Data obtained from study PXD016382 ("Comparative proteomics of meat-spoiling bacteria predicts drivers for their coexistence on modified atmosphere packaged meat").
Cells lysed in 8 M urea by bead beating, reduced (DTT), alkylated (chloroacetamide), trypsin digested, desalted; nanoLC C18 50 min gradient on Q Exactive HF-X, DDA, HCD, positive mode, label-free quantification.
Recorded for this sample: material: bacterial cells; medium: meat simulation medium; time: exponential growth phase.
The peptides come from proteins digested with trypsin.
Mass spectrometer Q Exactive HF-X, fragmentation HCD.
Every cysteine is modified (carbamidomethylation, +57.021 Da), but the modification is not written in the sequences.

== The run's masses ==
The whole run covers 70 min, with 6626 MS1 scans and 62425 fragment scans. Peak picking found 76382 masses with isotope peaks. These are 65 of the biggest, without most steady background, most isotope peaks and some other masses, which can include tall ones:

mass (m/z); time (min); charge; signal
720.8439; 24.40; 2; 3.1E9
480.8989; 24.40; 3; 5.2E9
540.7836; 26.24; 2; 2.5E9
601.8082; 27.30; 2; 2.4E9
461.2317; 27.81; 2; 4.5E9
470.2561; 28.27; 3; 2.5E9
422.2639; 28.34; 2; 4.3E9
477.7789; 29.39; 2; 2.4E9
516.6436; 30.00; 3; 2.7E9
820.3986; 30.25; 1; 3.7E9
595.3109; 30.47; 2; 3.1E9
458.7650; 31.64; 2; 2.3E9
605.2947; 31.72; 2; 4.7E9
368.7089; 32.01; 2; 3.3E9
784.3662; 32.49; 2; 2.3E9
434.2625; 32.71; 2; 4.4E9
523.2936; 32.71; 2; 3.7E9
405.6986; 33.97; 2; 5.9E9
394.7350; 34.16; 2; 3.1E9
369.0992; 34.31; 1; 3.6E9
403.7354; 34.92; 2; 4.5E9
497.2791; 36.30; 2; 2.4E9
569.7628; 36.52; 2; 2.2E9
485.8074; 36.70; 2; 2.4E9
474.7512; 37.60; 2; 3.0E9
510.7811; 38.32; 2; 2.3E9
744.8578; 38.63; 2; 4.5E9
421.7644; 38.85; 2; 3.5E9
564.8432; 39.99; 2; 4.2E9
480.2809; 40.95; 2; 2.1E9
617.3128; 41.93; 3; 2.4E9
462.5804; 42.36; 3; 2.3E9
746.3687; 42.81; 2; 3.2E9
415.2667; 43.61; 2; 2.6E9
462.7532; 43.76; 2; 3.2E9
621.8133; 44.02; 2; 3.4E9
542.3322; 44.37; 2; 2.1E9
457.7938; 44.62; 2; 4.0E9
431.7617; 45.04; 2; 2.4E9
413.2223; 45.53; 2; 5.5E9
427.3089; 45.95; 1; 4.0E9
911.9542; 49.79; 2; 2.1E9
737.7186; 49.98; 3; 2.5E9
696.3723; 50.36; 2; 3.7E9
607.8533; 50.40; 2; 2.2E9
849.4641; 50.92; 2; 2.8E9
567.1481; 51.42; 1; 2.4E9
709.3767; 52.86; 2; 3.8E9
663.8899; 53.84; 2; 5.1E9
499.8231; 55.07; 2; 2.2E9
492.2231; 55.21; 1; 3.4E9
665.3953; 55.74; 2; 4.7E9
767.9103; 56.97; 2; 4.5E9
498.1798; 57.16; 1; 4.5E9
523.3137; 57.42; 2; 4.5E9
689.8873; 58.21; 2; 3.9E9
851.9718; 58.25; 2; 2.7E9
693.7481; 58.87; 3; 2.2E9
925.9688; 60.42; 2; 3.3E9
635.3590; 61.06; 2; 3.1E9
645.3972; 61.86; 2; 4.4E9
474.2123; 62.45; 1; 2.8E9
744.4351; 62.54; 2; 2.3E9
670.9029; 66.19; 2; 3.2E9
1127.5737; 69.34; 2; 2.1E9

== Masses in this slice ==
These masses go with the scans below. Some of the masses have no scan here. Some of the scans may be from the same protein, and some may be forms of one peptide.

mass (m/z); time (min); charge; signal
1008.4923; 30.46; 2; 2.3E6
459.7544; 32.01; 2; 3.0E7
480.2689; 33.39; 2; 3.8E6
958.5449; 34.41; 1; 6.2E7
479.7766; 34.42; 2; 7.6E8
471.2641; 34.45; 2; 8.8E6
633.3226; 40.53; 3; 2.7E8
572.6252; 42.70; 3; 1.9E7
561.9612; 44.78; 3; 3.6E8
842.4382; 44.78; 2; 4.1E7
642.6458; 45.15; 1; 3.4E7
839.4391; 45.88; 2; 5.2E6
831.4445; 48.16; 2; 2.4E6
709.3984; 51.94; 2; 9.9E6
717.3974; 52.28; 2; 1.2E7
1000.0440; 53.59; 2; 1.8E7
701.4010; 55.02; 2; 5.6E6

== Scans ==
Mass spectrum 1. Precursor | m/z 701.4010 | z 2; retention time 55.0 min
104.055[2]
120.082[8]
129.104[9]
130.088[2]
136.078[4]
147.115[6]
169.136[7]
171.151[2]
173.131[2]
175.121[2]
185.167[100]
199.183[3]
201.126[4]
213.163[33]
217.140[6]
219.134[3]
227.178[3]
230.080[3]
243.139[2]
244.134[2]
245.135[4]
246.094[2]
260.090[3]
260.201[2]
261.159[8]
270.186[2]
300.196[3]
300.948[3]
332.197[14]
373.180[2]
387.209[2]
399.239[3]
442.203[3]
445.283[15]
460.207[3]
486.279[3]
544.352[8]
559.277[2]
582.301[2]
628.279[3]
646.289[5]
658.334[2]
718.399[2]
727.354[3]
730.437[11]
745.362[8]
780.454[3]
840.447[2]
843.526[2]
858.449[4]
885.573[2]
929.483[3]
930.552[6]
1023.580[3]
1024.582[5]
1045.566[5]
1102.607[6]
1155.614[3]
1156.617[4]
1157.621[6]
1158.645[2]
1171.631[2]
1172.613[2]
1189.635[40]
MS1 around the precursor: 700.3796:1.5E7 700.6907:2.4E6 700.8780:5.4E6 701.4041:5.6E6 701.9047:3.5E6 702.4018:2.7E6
Possible sequences:
1) VISGDSLWVIANK | 0.99
Protein: Peptidoglycan hydrolase (RAK27_15350, A0AAW9KA68)
Fragment assignments:
129.10 y1-18
130.09 y1-17
147.12 y1
173.13 internal-IS-28
185.17 a2
201.13 internal-IS
213.16 b2
244.13 y2-17
260.09 internal-SGD
261.16 y2
300.20 b3
332.20 y3
387.21 internal-SLW
445.28 y4
486.28 internal-SLWV
544.35 y5
559.28 b6
730.44 y6
843.53 y7
858.45 b8
930.55 y8
1102.61 y10
1171.63 y11-18
1172.61 y11-17
1189.64 y11

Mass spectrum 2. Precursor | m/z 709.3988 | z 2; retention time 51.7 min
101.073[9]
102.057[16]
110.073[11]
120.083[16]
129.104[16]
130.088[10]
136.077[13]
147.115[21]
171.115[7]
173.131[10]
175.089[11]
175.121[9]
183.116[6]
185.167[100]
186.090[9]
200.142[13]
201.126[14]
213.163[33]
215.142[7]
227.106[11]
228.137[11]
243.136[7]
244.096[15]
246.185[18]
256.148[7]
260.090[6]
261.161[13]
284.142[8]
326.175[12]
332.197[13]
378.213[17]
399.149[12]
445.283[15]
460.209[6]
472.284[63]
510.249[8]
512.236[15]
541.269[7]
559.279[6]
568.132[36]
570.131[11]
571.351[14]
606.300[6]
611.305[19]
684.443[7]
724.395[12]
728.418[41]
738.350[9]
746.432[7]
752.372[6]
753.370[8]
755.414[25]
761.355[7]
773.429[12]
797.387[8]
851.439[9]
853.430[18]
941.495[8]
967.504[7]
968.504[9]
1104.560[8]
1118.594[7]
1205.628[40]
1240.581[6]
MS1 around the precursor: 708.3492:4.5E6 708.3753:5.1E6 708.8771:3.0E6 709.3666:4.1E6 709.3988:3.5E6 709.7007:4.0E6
Compared with scan 1, this peptide measures about 16.00 Da heavier. Recurring here: that scan's b2, b6, y1, y2, y3 and y4. Moved by the same mass: that scan's y6 to 746.43, y10 to 1118.59, y11 to 1205.63.
Possible sequences:
1) VISGDSLW[Oxidation]VIANK | 0.75
2) anything else | 0.25
Protein: Peptidoglycan hydrolase (RAK27_15350, A0AAW9KA68), if the peptide is right
Fragment assignments:
129.10 y1-18
130.09 y1-17
147.12 y1
185.17 a2
213.16 b2
260.09 internal-SGD
261.16 y2
332.20 y3
445.28 y4
541.27 b6-18
559.28 b6
746.43 y6
1118.59 y10
1205.63 y11

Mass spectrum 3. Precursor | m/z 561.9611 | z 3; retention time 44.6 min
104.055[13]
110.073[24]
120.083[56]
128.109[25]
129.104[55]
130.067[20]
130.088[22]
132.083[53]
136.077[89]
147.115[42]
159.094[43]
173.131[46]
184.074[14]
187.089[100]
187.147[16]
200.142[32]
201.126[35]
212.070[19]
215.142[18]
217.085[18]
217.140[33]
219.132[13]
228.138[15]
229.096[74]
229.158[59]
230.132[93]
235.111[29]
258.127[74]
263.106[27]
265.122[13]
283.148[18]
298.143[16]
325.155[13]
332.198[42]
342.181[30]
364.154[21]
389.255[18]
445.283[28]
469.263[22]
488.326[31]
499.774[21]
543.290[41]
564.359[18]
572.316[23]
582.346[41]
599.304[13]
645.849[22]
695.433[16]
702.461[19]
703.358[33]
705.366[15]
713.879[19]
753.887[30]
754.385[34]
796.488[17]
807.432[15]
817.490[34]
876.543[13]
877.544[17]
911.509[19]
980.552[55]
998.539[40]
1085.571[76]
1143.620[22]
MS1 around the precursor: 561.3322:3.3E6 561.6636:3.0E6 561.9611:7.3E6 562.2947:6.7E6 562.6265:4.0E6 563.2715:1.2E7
Possible sequences:
1) AWNNLSSDTIHIGQK | 0.99
Protein: Peptidoglycan hydrolase (RAK27_15350, A0AAW9KA68)
Fragment assignments:
110.07 imm(H)
129.10 y1-18
130.09 y1-17
147.12 y1
159.09 imm(W)
230.13 a2
258.13 b2
332.20 y3
342.18 internal-NNL
445.28 y4
499.77 y9^2
543.29 y10^2
582.35 y5
599.30 b5
695.43 y6
705.37 y13-17^2
713.88 y13^2
796.49 y7
911.51 y8
998.54 y9
1085.57 y10

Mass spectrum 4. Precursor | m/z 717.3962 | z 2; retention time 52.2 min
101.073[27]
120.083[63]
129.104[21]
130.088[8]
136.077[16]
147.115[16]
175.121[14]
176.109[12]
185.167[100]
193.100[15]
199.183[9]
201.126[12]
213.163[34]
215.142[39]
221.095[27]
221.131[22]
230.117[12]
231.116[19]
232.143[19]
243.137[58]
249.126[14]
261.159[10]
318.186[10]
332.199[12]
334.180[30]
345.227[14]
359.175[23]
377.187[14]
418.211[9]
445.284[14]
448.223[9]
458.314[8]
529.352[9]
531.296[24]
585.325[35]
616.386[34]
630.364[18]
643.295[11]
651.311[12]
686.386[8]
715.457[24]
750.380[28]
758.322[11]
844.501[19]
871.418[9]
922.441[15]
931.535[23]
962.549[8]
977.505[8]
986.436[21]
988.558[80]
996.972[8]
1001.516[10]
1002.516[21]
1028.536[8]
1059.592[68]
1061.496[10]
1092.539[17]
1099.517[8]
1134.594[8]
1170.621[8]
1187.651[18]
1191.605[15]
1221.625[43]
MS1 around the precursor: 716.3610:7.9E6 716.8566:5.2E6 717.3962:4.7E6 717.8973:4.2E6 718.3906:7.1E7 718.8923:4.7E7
Against scan 1, the neutral mass is about 31.99 Da heavier. Shared peaks include scan 1's b2, y1, y2, y3 and y4. Moved by the same mass: that scan's y8 to 962.55, y10 to 1134.59, y11 to 1221.63.
Possible sequences:
1) VISGDSLW[Dioxidation]VIANK | 0.70
2) anything else | 0.30
Protein: Peptidoglycan hydrolase (RAK27_15350, A0AAW9KA68), if the peptide is right
Fragment assignments:
129.10 y1-18
130.09 y1-17
147.12 y1
185.17 a2
213.16 b2
261.16 y2
332.20 y3
445.28 y4
962.55 y8
1134.59 y10
1221.63 y11

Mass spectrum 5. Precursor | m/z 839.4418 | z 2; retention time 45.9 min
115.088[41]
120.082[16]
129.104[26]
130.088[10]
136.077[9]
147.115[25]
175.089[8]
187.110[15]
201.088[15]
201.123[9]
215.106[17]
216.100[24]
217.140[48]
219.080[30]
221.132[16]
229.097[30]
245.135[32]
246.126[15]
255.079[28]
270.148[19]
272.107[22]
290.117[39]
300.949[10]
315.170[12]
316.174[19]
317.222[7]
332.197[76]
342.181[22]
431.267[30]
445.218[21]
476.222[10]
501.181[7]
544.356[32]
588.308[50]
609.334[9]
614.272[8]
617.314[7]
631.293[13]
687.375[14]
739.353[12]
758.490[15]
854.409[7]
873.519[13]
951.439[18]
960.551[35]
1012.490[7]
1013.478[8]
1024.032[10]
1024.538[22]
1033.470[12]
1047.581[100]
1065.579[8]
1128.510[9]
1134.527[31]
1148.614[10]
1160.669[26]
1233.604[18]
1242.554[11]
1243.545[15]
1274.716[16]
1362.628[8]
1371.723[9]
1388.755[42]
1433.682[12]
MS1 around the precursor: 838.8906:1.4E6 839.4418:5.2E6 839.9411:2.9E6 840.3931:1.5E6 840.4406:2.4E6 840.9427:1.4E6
Possible sequences:
1) AW[Dioxidation]NNLSSDTILVGQK | 0.90
Protein: Peptidoglycan hydrolase (RAK27_15350, A0AAW9KA68)
Fragment assignments:
129.10 y1-18
130.09 y1-17
147.12 y1
229.10 internal-NN
272.11 b2-18
290.12 b2
315.17 y3-17
332.20 y3
342.18 internal-NNL
431.27 y4
501.18 b4-17
544.36 y5
614.27 b5-17
631.29 b5
758.49 y7
873.52 y8
960.55 y9
1047.58 y10
1134.53 b10
1160.67 y11
1274.72 y12
1371.72 y13-17
1388.76 y13

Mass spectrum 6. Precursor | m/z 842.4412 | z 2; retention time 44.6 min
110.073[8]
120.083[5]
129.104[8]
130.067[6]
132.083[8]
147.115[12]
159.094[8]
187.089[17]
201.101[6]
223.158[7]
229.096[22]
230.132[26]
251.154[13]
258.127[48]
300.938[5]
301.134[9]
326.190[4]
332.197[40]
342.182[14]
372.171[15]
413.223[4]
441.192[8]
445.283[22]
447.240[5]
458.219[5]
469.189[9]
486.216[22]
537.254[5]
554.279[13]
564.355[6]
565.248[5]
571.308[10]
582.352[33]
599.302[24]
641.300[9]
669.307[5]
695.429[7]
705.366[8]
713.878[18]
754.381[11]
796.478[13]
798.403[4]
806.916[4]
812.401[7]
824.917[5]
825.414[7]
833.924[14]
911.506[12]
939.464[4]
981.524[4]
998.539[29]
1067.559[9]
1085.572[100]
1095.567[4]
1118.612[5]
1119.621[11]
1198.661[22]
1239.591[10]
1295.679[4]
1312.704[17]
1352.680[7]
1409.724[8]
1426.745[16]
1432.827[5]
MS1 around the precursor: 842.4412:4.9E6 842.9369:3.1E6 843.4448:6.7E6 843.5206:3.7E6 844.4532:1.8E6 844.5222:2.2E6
Same neutral mass as scan 3, at another charge and at about the same time. Recurring here: that scan's y3, y4, y6, y7, y8, y9, y10 and y13^2.
Possible sequences:
1) AWNNLSSDTIHIGQK | 0.99
Protein: Peptidoglycan hydrolase (RAK27_15350, A0AAW9KA68)
Fragment assignments:
110.07 imm(H)
129.10 y1-18
147.12 y1
159.09 imm(W)
201.10 internal-NN-28
223.16 internal-IH-28
229.10 internal-NN
230.13 a2
251.15 internal-IH
258.13 b2
301.13 internal-WN
332.20 y3
342.18 internal-NNL
372.17 b3
445.28 y4
458.22 a4
469.19 b4-17
486.22 b4
571.31 a5
599.30 b5
669.31 b6-17
695.43 y6
705.37 y13-17^2
713.88 y13^2
796.48 y7
798.40 y14-17^2
806.92 y14^2
833.92 precursor-17^2
911.51 y8
998.54 y9
1067.56 y10-18
1085.57 y10
1198.66 y11
1239.59 b11
1295.68 y12-17
1312.70 y12
1352.68 b12
1409.72 y13-17
1426.75 y13

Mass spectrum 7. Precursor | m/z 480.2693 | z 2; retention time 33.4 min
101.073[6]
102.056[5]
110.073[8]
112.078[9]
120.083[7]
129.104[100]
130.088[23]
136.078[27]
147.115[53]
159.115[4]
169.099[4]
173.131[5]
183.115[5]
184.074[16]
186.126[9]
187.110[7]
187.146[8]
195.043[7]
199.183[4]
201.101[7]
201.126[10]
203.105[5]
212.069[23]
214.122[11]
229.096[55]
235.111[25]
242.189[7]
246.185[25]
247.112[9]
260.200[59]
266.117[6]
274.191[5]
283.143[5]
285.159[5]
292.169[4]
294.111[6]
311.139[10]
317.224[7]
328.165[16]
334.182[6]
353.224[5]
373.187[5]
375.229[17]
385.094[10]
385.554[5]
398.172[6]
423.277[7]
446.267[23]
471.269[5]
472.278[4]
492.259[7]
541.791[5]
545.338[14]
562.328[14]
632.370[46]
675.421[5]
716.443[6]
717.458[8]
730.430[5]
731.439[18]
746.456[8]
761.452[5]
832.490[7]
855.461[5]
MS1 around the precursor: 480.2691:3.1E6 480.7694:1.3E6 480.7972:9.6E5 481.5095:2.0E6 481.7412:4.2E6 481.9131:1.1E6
Possible sequences:
1) NNVSVAN[Deamidated]LK | 0.99
Protein: Peptidoglycan hydrolase (RAK27_15350, A0AAW9KA68)
Fragment assignments:
129.10 y1-18
130.09 y1-17
147.12 y1
159.12 internal-VS-28
169.10 internal-VS-18
186.13 internal-NV-28
187.11 internal-VS
201.10 a2
212.07 b2-17
214.12 internal-NV
229.10 b2
242.19 y2-18
260.20 y2
311.14 b3-17
328.17 b3
375.23 y3
398.17 b4-17
446.27 y4
545.34 y5
632.37 y6
731.44 y7

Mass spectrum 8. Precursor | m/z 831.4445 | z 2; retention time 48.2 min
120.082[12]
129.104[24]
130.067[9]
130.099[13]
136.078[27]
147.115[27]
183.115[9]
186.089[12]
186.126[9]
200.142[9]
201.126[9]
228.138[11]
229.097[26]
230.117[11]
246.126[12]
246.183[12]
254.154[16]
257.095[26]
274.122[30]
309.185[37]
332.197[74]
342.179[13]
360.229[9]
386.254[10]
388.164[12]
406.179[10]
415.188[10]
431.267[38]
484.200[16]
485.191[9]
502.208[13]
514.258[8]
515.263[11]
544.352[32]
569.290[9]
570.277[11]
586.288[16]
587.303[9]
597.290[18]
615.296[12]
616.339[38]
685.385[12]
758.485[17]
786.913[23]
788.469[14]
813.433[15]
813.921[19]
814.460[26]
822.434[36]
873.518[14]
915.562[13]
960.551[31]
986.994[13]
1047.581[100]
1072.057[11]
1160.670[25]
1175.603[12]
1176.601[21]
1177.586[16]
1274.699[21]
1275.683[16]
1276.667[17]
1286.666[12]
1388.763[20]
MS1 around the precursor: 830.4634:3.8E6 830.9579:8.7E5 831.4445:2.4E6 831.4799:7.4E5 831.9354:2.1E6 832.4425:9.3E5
Relative to scan 5, this peptide measures about 15.99 Da lighter. Recurring here: that scan's y5, y7, y8, y9, y10, y11, y12 and y13. Shifted by that mass: that scan's b2 to 274.12, b5 to 615.30.
Possible sequences:
1) AW[Oxidation]NNLSSDTILVGQK | 0.75
2) anything else | 0.25
Protein: Peptidoglycan hydrolase (RAK27_15350, A0AAW9KA68), if the peptide is right
Fragment assignments:
129.10 y1-18
147.12 y1
183.12 internal-LS-18
186.09 internal-GQ
200.14 internal-NL-28
201.13 internal-LS
228.14 internal-NL
229.10 internal-NN
246.13 a2
274.12 b2
332.20 y3
388.16 b3
431.27 y4
484.20 b4-18
485.19 b4-17
502.21 b4
544.35 y5
587.30 a5
597.29 b5-18
615.30 b5
758.49 y7
786.91 y14-18^2
822.43 precursor-18^2
873.52 y8
960.55 y9
1047.58 y10
1160.67 y11
1274.70 y12
1388.76 y13

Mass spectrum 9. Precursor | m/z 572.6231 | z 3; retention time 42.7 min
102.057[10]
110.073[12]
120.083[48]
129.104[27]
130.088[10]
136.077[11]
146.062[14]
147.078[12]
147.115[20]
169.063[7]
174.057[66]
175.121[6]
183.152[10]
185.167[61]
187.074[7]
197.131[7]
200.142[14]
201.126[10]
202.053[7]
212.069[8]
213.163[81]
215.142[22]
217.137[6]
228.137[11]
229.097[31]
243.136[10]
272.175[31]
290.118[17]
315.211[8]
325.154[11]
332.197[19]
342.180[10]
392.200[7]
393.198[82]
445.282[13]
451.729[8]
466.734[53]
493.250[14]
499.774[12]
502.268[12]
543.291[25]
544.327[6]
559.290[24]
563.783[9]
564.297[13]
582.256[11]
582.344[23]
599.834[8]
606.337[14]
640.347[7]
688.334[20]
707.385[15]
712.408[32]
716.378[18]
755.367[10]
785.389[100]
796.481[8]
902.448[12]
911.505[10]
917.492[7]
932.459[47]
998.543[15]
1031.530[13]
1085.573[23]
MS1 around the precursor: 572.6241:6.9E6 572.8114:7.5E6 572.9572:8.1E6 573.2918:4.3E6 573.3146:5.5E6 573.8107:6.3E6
Relative to scan 6, this peptide measures about 31.98 Da heavier. Shared peaks include scan 6's y1, y3, y4, y7, y8, y9 and y10.
Possible sequences:
1) AW[Dioxidation]NNLSSDTIHIGQK | 0.90
Protein: Peptidoglycan hydrolase (RAK27_15350, A0AAW9KA68)
Fragment assignments:
110.07 imm(H)
129.10 y1-18
130.09 y1-17
147.12 y1
290.12 b2
332.20 y3
445.28 y4
499.77 y9^2
543.29 y10^2
582.34 y5
599.83 y11^2
796.48 y7
911.51 y8
998.54 y9
1085.57 y10

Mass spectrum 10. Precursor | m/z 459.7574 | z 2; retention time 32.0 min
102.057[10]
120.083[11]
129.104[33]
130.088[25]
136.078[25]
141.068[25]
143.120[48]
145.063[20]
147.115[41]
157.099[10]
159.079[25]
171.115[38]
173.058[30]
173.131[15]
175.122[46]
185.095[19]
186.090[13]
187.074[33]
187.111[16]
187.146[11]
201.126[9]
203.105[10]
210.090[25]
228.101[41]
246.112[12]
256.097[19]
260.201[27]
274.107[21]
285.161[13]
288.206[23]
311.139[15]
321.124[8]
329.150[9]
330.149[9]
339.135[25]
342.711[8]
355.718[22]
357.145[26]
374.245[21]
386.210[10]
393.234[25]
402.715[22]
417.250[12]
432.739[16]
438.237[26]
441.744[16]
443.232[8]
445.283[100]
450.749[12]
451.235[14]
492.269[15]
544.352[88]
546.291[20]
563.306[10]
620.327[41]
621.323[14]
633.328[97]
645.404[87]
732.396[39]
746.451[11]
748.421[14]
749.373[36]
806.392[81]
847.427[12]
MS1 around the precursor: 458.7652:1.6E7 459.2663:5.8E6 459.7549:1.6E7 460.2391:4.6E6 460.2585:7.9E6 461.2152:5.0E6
Possible sequences:
1) N[Deamidated]GTTVANLK | 0.98
Protein: Peptidoglycan hydrolase (RAK27_15350, A0AAW9KA68)
Fragment assignments:
129.10 y1-18
130.09 y1-17
145.06 a2
147.12 y1
173.06 b2
246.11 a3
256.10 b3-18
260.20 y2
274.11 b3
285.16 internal-VAN
357.15 b4-18
374.25 y3
386.21 internal-TVAN
393.23 y8-18^2
445.28 y4
450.75 precursor-18^2
544.35 y5
645.40 y6
746.45 y7

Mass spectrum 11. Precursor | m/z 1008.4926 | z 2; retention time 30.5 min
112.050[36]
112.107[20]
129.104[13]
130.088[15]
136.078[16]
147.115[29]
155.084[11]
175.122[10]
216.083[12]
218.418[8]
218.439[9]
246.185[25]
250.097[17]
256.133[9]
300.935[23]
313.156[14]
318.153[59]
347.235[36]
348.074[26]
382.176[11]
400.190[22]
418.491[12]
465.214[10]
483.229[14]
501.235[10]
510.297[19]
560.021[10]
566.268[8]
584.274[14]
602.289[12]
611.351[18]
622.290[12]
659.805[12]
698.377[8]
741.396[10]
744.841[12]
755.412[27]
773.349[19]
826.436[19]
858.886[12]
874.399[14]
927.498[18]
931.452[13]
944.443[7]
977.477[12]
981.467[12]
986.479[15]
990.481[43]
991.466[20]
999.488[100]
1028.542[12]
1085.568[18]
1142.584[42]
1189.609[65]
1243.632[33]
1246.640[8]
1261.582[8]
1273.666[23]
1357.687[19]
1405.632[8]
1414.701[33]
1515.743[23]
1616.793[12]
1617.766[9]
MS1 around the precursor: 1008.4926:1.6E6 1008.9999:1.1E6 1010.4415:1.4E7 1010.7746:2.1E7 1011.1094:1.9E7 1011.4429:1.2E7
Possible sequences:
1) PGTGSTTGNTGGTTAGSTYTVK | 0.99
Protein: Peptidoglycan hydrolase (RAK27_15350, A0AAW9KA68)
Fragment assignments:
129.10 y1-18
130.09 y1-17
136.08 imm(Y)
147.12 y1
155.08 b2
246.19 y2
256.13 b3
313.16 b4
347.24 y3
382.18 b5-18
400.19 b5
483.23 b6-18
501.24 b6
510.30 y4
584.27 b7-18
602.29 b7
611.35 y5
698.38 y6
755.41 y7
773.35 b9
826.44 y8
874.40 b10
927.50 y9
931.45 y20^2
999.49 precursor-18^2
1028.54 y10
1085.57 y11
1142.58 y12
1243.63 y13
1261.58 b15
1357.69 y14
1405.63 b17
1414.70 y15
1515.74 y16
1616.79 y17

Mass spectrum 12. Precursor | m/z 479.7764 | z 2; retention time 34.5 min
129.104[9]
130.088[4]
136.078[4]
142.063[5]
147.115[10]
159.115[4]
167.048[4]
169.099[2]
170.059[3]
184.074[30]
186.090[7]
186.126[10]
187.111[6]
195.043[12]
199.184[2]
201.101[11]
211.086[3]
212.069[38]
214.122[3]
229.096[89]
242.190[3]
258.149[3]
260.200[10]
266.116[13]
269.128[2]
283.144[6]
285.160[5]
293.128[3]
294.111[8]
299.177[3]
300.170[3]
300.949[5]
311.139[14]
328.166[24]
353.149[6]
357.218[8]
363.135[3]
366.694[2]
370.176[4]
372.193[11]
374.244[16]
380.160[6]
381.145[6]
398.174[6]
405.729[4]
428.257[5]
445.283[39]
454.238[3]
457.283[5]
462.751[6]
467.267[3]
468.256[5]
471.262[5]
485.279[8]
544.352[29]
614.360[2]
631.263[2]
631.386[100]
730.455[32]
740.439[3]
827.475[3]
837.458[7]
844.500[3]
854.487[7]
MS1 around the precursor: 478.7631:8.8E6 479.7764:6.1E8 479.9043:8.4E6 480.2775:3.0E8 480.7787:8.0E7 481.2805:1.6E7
Relative to scan 7, the neutral mass is about 0.99 Da lighter. Shared peaks include scan 7's b2, b3, y1 and y2. Moved by the same mass: scan 7's y3 to 374.24, y4 to 445.28, y5 to 544.35, y6 to 631.39, y7 to 730.46.
Possible sequences:
1) NNVSVANLK | 0.99
Protein: Peptidoglycan hydrolase (RAK27_15350, A0AAW9KA68)
Fragment assignments:
129.10 y1-18
130.09 y1-17
147.12 y1
159.12 internal-VS-28
169.10 internal-VS-18
186.09 internal-AN
186.13 internal-NV-28
187.11 internal-VS
201.10 a2
211.09 b2-18
212.07 b2-17
214.12 internal-NV
229.10 b2
242.19 y2-18
258.15 internal-SVA
260.20 y2
285.16 internal-VAN
299.18 internal-ANL
300.17 a3
311.14 b3-17
328.17 b3
357.22 y3-17
372.19 internal-SVAN
374.24 y3
398.17 b4-17
428.26 y4-17
445.28 y4
471.26 precursor-17^2
544.35 y5
614.36 y6-17
631.39 y6
730.46 y7
827.48 y8-17
844.50 y8

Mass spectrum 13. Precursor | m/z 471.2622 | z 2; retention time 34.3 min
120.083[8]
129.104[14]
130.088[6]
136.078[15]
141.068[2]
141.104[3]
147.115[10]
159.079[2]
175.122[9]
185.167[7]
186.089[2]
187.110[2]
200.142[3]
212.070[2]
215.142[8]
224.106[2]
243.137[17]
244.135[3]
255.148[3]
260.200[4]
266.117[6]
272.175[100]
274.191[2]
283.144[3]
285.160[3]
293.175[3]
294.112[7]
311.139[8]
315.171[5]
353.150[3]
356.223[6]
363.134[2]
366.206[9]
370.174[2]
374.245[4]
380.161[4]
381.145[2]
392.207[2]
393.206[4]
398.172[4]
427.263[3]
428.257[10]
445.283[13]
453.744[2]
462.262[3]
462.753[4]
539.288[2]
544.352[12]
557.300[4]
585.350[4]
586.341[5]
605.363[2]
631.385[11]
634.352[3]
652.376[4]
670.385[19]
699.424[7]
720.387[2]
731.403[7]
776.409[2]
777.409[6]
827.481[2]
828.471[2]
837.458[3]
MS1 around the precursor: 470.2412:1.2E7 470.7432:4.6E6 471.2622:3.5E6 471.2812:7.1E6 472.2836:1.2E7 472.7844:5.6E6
Possible sequences:
1) NN[Ammonia-loss]VSVANLK | 0.45
2) N[Ammonia-loss]NVSVANLK | 0.30
3) anything else | 0.25
The doubt is over which residue is modified.
Protein: Peptidoglycan hydrolase (RAK27_15350, A0AAW9KA68), if the peptide is right
Fragment assignments, taking the likeliest candidate:
129.10 y1-18
130.09 y1-17
147.12 y1
212.07 b2
260.20 y2
283.14 a3
285.16 internal-VAN
294.11 b3-17
311.14 b3
370.17 a4
374.25 y3
380.16 b4-18
381.15 b4-17
398.17 b4
428.26 y4-17
445.28 y4
462.26 precursor-18^2
462.75 precursor-17^2
544.35 y5
631.39 y6

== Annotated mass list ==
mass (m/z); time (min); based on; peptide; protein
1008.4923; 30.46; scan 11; PGTGSTTGNTGGTTAGSTYTVK; Peptidoglycan hydrolase (A0AAW9KA68)
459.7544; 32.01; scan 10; N[Deamidated]GTTVANLK; Peptidoglycan hydrolase (A0AAW9KA68)
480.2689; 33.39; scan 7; NNVSVAN[Deamidated]LK; Peptidoglycan hydrolase (A0AAW9KA68)
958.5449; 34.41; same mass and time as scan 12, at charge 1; NNVSVANLK; Peptidoglycan hydrolase (A0AAW9KA68)
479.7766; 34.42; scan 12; NNVSVANLK; Peptidoglycan hydrolase (A0AAW9KA68)
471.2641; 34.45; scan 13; NN[Ammonia-loss]VSVANLK (only a guess); Peptidoglycan hydrolase (A0AAW9KA68), if the peptide is right
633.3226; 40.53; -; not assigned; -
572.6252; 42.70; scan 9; AW[Dioxidation]NNLSSDTIHIGQK; Peptidoglycan hydrolase (A0AAW9KA68)
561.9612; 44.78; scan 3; AWNNLSSDTIHIGQK; Peptidoglycan hydrolase (A0AAW9KA68)
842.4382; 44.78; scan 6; AWNNLSSDTIHIGQK; Peptidoglycan hydrolase (A0AAW9KA68)
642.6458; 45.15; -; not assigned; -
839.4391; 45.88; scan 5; AW[Dioxidation]NNLSSDTILVGQK; Peptidoglycan hydrolase (A0AAW9KA68)
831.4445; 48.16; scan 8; AW[Oxidation]NNLSSDTILVGQK (uncertain); Peptidoglycan hydrolase (A0AAW9KA68), if the peptide is right
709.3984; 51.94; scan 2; VISGDSLW[Oxidation]VIANK (uncertain); Peptidoglycan hydrolase (A0AAW9KA68), if the peptide is right
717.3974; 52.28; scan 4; VISGDSLW[Dioxidation]VIANK (uncertain); Peptidoglycan hydrolase (A0AAW9KA68), if the peptide is right
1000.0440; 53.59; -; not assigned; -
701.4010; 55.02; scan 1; VISGDSLWVIANK; Peptidoglycan hydrolase (A0AAW9KA68)

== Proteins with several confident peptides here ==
- Scans 1, 3, 5, 6, 7, 9, 10, 11 and 12: 6 peptides of Peptidoglycan hydrolase (RAK27_15350, A0AAW9KA68). These scans cover residues 588-602, 649-672, 686-707 and 768-789 of its 809 residues. Scans 2, 4, 8 and 13 may belong here too.